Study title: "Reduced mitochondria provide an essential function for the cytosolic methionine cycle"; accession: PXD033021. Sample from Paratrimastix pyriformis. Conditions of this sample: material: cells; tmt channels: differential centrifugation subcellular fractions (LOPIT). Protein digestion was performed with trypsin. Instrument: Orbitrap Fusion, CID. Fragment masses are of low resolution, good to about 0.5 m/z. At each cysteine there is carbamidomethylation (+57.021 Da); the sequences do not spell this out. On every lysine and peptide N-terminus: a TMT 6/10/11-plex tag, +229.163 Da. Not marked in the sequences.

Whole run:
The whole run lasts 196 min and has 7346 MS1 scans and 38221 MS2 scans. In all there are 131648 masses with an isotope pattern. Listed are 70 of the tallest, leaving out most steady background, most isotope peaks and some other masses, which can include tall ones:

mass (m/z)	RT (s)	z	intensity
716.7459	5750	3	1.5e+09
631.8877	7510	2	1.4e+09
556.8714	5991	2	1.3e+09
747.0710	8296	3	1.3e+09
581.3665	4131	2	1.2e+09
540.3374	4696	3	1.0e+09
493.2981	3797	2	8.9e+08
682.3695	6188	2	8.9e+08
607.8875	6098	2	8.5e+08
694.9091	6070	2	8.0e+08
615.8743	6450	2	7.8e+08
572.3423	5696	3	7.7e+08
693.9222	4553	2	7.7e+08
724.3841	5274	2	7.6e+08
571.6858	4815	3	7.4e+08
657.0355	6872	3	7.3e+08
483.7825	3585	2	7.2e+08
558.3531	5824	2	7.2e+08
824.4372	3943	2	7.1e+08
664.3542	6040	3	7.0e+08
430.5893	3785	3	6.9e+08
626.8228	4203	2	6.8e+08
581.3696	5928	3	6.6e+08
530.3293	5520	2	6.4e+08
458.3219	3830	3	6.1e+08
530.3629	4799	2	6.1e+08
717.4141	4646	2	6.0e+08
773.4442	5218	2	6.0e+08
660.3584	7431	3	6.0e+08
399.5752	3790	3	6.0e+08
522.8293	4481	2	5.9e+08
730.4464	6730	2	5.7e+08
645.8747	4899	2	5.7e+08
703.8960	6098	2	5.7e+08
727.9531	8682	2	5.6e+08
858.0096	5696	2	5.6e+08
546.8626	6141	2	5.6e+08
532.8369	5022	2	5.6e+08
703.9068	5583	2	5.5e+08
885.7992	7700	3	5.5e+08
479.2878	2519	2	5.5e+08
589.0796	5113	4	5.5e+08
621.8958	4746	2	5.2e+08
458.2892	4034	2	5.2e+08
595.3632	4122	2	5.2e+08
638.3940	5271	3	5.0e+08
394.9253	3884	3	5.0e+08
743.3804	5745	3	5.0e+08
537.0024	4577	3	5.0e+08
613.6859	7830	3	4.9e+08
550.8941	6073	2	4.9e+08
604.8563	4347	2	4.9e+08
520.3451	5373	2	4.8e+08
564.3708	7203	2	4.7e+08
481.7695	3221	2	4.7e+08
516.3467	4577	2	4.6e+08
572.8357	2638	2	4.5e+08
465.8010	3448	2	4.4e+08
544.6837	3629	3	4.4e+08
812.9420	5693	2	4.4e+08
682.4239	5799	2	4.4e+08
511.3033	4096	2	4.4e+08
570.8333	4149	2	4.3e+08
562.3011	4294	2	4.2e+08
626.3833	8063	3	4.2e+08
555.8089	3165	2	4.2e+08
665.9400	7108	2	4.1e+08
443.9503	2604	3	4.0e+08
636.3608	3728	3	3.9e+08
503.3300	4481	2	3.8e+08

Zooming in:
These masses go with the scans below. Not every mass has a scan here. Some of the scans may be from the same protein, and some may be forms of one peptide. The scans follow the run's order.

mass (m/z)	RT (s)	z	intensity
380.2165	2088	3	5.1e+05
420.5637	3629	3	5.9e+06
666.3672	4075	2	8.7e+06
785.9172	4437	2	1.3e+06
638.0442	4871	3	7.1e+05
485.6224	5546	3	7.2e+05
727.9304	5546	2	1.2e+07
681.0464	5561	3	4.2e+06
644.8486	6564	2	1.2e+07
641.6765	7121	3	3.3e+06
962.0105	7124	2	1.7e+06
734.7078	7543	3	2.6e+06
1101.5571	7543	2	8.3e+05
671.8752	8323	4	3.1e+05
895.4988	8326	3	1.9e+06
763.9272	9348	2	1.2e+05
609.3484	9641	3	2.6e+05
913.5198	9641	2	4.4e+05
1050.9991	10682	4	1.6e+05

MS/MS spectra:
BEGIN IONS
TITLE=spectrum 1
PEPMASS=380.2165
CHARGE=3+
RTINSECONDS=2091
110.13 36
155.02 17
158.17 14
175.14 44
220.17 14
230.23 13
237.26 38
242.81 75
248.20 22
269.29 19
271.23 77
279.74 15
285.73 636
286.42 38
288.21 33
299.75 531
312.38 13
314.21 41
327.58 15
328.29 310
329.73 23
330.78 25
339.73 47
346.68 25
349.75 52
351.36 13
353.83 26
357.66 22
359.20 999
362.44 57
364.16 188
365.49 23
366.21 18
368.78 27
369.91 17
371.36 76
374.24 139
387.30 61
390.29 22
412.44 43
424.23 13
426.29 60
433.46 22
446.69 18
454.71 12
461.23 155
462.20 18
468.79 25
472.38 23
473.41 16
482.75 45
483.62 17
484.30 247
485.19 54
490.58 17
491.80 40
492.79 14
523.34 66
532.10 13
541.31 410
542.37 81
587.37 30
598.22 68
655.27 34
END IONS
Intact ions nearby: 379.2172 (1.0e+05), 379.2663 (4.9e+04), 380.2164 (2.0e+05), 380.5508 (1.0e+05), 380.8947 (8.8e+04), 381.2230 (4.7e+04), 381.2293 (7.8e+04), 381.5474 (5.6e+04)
Top hit: CAHGPVIR (0.99)
Marked peaks: 110.13: immonium H; 175.14: y1; 242.81: y4++; 288.21: y2; 299.75: b3++; 328.29: b4++; 339.73: y6++; 374.24: precursor-H2O+++; 387.30: y3; 390.29: b1; 426.29: b6++; 461.23: b2; 462.20: b2 13C; 482.75: b7++; 484.30: y4; 485.19: y4 13C; 541.31: y5; 542.37: y5 13C; 598.22: b3; 655.27: b4

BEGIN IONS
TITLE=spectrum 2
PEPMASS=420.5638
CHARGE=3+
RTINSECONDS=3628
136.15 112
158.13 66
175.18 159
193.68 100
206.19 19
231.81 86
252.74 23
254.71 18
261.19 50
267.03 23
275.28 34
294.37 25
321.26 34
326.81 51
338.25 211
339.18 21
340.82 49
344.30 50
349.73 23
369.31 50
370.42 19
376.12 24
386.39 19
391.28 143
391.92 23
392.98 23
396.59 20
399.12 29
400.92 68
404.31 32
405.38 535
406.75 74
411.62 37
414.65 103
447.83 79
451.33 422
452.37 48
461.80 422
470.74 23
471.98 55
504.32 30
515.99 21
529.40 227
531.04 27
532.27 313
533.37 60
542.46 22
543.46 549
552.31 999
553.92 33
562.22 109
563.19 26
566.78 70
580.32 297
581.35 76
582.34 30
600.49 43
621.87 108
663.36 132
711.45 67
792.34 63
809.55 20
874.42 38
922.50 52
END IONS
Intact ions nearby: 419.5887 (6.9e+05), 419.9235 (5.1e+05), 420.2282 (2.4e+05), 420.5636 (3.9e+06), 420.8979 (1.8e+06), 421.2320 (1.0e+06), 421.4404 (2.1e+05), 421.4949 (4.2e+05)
Top hit: RYMELYR (0.95)
Marked peaks: 136.15: immonium Y; 158.13: y1-NH3; 175.18: y1; 193.68: b1++; 338.25: y2; 386.39: b1; 405.38: b4++; 414.65: precursor-H2O+++; 451.33: y3; 452.37: y3 13C; 461.80: b5++; 532.27: b2-NH3; 533.37: b2-NH3 13C; 543.46: b6++; 580.32: y4; 581.35: y4 13C; 663.36: b3-NH3; 711.45: y5; 809.55: b4; 874.42: y6; 922.50: b5

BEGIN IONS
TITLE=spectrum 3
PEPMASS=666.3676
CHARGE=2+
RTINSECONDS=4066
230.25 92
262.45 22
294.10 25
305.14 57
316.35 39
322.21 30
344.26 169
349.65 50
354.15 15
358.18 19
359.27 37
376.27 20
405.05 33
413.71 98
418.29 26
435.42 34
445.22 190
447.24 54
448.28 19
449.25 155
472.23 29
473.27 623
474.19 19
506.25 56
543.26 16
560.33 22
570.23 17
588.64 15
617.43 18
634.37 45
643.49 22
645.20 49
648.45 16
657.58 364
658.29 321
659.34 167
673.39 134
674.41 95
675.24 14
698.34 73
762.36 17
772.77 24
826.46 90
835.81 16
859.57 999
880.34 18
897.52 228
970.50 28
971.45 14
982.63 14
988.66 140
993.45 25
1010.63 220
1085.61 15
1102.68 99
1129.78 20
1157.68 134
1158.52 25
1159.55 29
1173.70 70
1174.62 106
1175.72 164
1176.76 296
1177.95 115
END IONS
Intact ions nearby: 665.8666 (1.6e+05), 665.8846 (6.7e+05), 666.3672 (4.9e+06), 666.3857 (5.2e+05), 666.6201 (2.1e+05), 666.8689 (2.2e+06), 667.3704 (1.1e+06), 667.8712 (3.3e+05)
Top hit: NEPQQAIFR (0.99)
Marked peaks: 305.14: y2-NH3; 316.35: a1; 322.21: y2; 344.26: b1; 418.29: y3-NH3; 435.42: y3; 445.22: a2; 473.27: b2; 474.19: b2 13C; 506.25: y4; 634.37: y5; 657.58: precursor-H2O++; 658.29: precursor-NH3++; 698.34: b4; 826.46: b5; 859.57: y7; 897.52: b6; 970.50: y8-H2O; 988.66: y8; 1010.63: b7; 1157.68: b8; 1158.52: b8 13C

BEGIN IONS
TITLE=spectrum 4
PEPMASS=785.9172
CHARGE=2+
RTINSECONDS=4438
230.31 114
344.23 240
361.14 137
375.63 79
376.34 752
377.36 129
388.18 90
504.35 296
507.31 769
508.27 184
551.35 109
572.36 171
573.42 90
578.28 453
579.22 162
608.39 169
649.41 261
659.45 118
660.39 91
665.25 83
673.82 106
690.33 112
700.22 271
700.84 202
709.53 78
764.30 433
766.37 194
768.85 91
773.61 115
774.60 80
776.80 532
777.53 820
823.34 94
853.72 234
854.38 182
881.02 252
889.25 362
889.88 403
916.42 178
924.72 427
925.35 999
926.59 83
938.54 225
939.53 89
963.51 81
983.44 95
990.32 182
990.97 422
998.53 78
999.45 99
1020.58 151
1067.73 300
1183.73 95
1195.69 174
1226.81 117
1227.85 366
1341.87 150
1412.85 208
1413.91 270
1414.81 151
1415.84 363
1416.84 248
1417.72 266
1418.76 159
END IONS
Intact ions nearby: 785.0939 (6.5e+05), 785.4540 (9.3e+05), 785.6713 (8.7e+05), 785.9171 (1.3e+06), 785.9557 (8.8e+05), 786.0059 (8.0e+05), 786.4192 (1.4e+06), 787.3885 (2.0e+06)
Top hit: GTYGWSGEGAK (0.99)
Marked peaks: 376.34: y1; 377.36: y1 13C; 388.18: b2; 504.35: y3; 551.35: b3; 608.39: b4; 690.33: y5; 776.80: precursor-H2O++; 777.53: y6; 938.54: b7; 939.53: b7 13C; 963.51: y7; 1020.58: y8; 1067.73: b8; 1183.73: y9; 1195.69: b10

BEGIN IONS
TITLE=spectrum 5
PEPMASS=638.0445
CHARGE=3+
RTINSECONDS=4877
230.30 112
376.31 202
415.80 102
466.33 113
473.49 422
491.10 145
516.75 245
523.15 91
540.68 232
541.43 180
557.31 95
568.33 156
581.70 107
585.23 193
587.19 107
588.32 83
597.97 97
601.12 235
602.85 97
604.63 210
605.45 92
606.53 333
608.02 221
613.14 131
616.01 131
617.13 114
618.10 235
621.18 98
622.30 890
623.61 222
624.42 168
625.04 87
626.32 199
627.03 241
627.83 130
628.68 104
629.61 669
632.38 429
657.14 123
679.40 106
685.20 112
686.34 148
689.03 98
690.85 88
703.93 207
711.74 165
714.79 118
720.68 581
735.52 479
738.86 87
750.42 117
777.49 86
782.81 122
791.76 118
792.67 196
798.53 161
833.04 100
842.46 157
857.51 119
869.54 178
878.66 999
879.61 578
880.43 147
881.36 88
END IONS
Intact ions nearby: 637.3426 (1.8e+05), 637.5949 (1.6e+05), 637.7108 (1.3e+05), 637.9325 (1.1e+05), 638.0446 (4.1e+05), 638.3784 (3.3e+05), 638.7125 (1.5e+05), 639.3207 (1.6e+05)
Top hit: TCLFETTKPK (0.99)
Marked peaks: 376.31: y1; 473.49: y2; 581.70: y6++; 632.38: precursor-H2O+++; 711.74: y8++ or b8-H2O++; 720.68: b8++; 791.76: y9++

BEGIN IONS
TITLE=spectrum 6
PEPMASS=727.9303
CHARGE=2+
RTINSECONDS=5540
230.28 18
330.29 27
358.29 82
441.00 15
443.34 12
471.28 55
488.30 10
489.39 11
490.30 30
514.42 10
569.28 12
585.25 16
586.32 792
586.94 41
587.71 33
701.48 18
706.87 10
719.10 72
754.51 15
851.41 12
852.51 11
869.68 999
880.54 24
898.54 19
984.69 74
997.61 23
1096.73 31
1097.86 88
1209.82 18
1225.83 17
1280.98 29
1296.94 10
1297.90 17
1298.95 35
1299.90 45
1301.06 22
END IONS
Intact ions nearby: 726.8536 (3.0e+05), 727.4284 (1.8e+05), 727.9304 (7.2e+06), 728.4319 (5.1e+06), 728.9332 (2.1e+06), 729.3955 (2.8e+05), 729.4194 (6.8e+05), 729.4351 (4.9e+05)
Top hit: QLDPAGSVVLAR (0.99)
Marked peaks: 330.29: a1; 358.29: b1; 471.28: b2; 586.32: b3; 719.10: precursor-H2O++; 869.68: y9; 880.54: b7-H2O; 898.54: b7; 984.69: y10; 997.61: b8; 1096.73: b9; 1097.86: y11; 1209.82: b10; 1280.98: b11

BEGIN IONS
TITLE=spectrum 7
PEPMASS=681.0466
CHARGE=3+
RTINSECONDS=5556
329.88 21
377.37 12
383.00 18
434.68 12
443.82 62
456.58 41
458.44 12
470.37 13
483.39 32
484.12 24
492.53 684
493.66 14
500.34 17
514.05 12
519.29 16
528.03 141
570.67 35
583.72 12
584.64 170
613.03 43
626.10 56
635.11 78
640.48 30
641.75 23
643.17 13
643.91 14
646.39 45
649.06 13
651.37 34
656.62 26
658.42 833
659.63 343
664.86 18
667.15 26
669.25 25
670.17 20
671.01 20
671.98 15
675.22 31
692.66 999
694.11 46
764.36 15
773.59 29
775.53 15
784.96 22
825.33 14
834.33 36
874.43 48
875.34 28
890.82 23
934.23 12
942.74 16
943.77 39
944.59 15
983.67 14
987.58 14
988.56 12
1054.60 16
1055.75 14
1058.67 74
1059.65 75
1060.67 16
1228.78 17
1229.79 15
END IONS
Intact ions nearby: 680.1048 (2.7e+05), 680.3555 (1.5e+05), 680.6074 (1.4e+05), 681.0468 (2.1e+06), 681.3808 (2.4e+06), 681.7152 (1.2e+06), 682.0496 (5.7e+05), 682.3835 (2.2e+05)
Top hit: NRPALSDALTDPSVLSR (0.99)
Marked peaks: 329.88: y6++; 492.53: b7++; 528.03: b8++; 584.64: b9++; 635.11: b10++; 651.37: b4-NH3; 658.42: y6; 675.22: precursor-H2O+++; 692.66: b11++; 773.59: y7; 834.33: b14++; 874.43: y8; 875.34: y8 13C; 890.82: b15++; 1058.67: y10

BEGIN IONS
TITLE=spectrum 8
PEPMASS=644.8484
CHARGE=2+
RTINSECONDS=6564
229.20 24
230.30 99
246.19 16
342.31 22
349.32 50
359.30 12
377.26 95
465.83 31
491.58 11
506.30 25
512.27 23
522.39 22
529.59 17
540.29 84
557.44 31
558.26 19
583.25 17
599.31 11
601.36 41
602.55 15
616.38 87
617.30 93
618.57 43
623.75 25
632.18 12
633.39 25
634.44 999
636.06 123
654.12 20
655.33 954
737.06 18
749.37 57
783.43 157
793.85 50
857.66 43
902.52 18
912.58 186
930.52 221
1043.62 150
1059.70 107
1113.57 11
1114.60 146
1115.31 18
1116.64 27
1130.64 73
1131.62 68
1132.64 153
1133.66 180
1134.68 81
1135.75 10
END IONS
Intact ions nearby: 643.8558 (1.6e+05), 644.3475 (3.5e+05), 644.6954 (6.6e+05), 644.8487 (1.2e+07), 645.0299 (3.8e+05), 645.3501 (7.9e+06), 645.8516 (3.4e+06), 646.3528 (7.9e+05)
Top hit: FYDQFLAR (0.99)
Marked peaks: 229.20: y2-NH3; 246.19: y2; 342.31: y3-NH3; 349.32: a1; 359.30: y3; 377.26: b1; 506.30: y4; 512.27: a2; 522.39: b2-H2O; 540.29: b2; 616.38: y5-H2O; 617.30: y5-NH3; 634.44: y5; 636.06: precursor-H2O++; 655.33: b3; 749.37: y6; 783.43: b4; 912.58: y7; 930.52: b5; 1043.62: b6; 1114.60: b7

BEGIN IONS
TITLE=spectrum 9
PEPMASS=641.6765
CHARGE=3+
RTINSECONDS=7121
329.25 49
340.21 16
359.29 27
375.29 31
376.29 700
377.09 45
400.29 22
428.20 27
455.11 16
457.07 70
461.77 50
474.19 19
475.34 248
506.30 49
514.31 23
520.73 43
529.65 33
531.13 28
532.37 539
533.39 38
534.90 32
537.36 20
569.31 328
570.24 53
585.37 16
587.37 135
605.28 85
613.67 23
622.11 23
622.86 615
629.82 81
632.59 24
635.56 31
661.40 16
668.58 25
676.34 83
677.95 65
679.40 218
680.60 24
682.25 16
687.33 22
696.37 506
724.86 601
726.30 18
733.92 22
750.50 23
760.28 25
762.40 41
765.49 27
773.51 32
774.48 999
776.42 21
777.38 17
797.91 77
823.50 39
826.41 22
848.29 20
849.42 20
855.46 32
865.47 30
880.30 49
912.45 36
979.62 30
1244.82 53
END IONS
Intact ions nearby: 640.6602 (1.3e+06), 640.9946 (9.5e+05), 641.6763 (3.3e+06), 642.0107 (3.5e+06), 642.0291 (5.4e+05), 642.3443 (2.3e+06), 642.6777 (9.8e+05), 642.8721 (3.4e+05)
Top hit: EPIPCTMDAFGVK (0.99)
Marked peaks: 376.29: y1; 428.20: a2; 475.34: y2; 514.31: y3-H2O; 532.37: y3; 533.39: y3 13C; 569.31: b3; 570.24: b3 13C; 587.37: b8++; 622.86: b9++; 661.40: y4-H2O; 677.95: y10++; 679.40: y4; 687.33: b10-H2O++; 696.37: b10++; 724.86: b11++; 750.50: y5; 774.48: b12++; 826.41: b5; 865.47: y6

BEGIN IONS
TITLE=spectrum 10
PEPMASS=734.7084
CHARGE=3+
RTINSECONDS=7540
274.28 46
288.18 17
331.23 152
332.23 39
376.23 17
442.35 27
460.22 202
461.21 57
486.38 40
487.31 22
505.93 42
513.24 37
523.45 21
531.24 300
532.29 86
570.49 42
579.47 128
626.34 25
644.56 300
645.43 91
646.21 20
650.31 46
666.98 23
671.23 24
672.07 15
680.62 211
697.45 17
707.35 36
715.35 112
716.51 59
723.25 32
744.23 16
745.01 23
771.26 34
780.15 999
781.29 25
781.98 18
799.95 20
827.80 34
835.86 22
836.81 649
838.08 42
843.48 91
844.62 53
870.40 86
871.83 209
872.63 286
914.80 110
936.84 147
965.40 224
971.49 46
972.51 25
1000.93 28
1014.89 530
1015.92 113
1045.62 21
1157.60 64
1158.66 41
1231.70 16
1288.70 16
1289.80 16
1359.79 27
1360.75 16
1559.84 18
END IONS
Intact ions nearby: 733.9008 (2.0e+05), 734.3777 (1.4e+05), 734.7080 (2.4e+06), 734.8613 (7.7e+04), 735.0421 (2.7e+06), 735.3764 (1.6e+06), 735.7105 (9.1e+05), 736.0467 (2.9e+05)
Top hit: VSAYGYTGEMAQAIAEGVR (0.99)
Marked peaks: 274.28: y2; 331.23: y3; 460.22: y4; 461.21: y4 13C; 487.31: b3; 513.24: y5-H2O; 523.45: y10++; 531.24: y5; 532.29: y5 13C; 570.49: b9-H2O++; 579.47: b9++; 626.34: y6-H2O; 644.56: y6 or b10++; 650.31: b4; 666.98: y13++; 671.23: b11-H2O++; 680.62: b11++; 707.35: b5; 715.35: y7; 716.51: y7 13C; 780.15: b13++; 836.81: b14++; 843.48: y8; 844.62: y8 13C; 870.40: b6; 871.83: b15++; 936.84: b16++; 965.40: b17++; 971.49: b7; 972.51: b7 13C; 1014.89: b18++; 1045.62: y10; 1157.60: b9; 1158.66: b9 13C; 1231.70: y12; 1288.70: b10; 1289.80: b10 13C; 1359.79: b11; 1360.75: b11 13C

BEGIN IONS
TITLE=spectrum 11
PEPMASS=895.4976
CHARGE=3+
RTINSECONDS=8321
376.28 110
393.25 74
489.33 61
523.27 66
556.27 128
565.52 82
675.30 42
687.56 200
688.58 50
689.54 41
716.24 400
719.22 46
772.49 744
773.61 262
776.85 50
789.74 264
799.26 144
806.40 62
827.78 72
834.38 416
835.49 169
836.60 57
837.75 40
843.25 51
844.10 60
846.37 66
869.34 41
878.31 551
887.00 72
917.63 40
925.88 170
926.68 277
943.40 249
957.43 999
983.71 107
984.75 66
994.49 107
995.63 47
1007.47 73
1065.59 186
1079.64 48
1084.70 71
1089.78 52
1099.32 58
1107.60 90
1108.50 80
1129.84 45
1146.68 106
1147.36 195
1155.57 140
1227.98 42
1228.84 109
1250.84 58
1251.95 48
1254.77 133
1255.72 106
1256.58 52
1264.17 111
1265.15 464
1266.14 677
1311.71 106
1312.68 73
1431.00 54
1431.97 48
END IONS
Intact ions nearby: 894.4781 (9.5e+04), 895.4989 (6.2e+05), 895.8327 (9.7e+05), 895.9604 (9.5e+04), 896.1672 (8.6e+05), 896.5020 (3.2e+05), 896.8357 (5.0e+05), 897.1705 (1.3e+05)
Top hit: YYYDCIFGPFKPSVLK (0.99)
Marked peaks: 376.28: y1; 393.25: b1; 489.33: y2; 556.27: b2; 565.52: y6++; 687.56: y8++; 716.24: y9++; 719.22: b3; 772.49: y5; 773.61: y5 13C; 789.74: y10++; 806.40: a4; 834.38: b4; 835.49: b4 13C; 925.88: y12++; 957.43: b11++; 983.71: y13++; 994.49: b5; 995.63: b5 13C; 1065.59: y14++; 1107.60: b6; 1108.50: b6 13C; 1129.84: y6; 1155.57: b15++; 1311.71: b8; 1312.68: b8 13C; 1431.00: y9; 1431.97: y9 13C

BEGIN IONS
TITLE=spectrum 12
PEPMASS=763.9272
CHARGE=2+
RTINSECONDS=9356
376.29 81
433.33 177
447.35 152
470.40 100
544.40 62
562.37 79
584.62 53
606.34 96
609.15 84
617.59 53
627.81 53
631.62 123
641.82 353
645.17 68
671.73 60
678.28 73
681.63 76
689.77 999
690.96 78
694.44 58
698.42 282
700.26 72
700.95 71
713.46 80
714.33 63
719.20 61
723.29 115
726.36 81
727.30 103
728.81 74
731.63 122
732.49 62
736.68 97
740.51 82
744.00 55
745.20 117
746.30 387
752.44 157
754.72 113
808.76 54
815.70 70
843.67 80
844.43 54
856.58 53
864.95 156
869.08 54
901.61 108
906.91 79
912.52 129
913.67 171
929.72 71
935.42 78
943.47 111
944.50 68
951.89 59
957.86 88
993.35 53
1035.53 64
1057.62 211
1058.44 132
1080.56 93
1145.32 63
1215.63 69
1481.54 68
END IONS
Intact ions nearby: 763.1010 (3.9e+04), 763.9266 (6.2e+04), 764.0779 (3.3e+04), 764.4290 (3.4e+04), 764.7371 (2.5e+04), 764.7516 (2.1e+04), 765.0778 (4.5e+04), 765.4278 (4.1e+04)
Top hit: unidentified

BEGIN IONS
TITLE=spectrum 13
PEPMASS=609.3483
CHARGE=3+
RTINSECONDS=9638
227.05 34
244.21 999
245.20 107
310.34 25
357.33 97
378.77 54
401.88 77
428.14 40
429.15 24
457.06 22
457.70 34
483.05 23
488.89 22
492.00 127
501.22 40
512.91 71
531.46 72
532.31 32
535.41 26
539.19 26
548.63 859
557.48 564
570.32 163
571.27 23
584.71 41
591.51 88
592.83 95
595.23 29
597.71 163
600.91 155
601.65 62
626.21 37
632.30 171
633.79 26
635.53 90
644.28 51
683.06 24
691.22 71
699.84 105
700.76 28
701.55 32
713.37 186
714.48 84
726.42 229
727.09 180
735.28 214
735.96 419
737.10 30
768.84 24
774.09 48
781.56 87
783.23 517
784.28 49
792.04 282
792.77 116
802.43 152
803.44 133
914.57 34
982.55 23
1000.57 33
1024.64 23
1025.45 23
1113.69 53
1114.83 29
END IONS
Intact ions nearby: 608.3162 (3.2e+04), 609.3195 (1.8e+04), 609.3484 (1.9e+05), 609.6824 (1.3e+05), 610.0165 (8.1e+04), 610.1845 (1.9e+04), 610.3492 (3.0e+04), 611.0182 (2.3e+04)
Top hit: GLMLGTPTLVGEALPQ (0.99)
Marked peaks: 244.21: y2; 357.33: y3; 492.00: b8-H2O++; 531.46: b3; 532.31: b3 13C; 548.63: b9-H2O++; 557.48: y5 or b9++; 635.53: b11++; 699.84: b12++; 701.55: b5; 713.37: y7; 714.48: y7 13C; 726.42: b13-H2O++; 735.28: b13++; 783.23: b14-H2O++; 792.04: b14++; 802.43: b6; 1000.57: b8; 1024.64: y10; 1113.69: b9; 1114.83: b9 13C

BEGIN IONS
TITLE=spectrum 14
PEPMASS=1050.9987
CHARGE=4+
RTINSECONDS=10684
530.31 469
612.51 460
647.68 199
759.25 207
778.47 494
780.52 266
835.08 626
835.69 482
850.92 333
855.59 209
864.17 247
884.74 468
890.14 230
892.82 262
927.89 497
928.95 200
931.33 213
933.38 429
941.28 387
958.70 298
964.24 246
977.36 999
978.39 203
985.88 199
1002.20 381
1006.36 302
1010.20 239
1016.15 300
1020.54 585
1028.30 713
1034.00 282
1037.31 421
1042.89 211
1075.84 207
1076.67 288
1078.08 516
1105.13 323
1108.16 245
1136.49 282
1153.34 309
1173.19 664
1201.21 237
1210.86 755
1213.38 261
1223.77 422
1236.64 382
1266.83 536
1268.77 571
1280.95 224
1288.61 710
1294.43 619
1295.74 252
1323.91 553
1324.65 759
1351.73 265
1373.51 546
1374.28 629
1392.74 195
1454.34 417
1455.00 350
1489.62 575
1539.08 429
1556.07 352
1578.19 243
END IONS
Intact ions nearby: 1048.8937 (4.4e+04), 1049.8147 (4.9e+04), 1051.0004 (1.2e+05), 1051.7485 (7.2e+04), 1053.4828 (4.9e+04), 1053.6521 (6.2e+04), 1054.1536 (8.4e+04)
Top hit: M(+15.99)ATSDPDIFACGDCAEFDGLLLPLWNNATAQGTVAGR at M+1 (0.90)
Marked peaks: 759.25: y8; 835.08: y16++; 931.33: y10; 1034.00: y20++; 1076.67: b8; 1153.34: b19++; 1201.21: b20-H2O++; 1223.77: b9; 1266.83: b21++; 1294.43: b10; 1373.51: y26++; 1489.62: y28++; 1578.19: b26++

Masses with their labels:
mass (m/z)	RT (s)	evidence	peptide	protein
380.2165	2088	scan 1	CAHGPVIR	Flavo-diiron protein FprA1 (A0ABQ8UF57)
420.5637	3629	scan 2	RYMELYR	Flavo-diiron protein FprA1 (A0ABQ8UF57)
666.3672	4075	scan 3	NEPQQAIFR	Flavo-diiron protein FprA1 (A0ABQ8UF57)
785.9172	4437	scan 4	GTYGWSGEGAK	Flavo-diiron protein FprA1 (A0ABQ8UF57)
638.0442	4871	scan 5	TCLFETTKPK	Flavo-diiron protein FprA1 (A0ABQ8UF57)
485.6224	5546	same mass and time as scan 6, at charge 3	QLDPAGSVVLAR	Flavo-diiron protein FprA1 (A0ABQ8UF57)
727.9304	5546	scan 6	QLDPAGSVVLAR	Flavo-diiron protein FprA1 (A0ABQ8UF57)
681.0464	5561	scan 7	NRPALSDALTDPSVLSR	Flavo-diiron protein FprA1 (A0ABQ8UF57)
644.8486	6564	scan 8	FYDQFLAR	a variant or close relative of Flavo-diiron protein FprA1 (A0ABQ8UF57)
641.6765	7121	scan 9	EPIPCTMDAFGVK	Flavo-diiron protein FprA1 (A0ABQ8UF57)
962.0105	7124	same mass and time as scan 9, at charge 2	EPIPCTMDAFGVK	Flavo-diiron protein FprA1 (A0ABQ8UF57)
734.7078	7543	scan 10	VSAYGYTGEMAQAIAEGVR	Flavo-diiron protein FprA1 (A0ABQ8UF57)
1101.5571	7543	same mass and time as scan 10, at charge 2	VSAYGYTGEMAQAIAEGVR	Flavo-diiron protein FprA1 (A0ABQ8UF57)
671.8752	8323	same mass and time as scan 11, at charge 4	YYYDCIFGPFKPSVLK	a variant or close relative of Flavo-diiron protein FprA1 (A0ABQ8UF57)
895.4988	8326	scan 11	YYYDCIFGPFKPSVLK	a variant or close relative of Flavo-diiron protein FprA1 (A0ABQ8UF57)
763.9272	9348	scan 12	unknown	-
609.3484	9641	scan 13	GLMLGTPTLVGEALPQ	Flavo-diiron protein FprA1 (A0ABQ8UF57)
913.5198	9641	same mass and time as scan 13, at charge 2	GLMLGTPTLVGEALPQ	Flavo-diiron protein FprA1 (A0ABQ8UF57)
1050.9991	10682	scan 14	M(+15.99)ATSDPDIFACGDCAEFDGLLLPLWNNATAQGTVAGR at M+1	Flavo-diiron protein FprA1 (A0ABQ8UF57)

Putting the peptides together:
- Scans 1, 2, 3, 4, 5, 6, 7, 8, 9, 10, 11, 13 and 14: 13 peptides of Flavo-diiron protein FprA1 (PAPYR_9608, A0ABQ8UF57) or of its close relatives.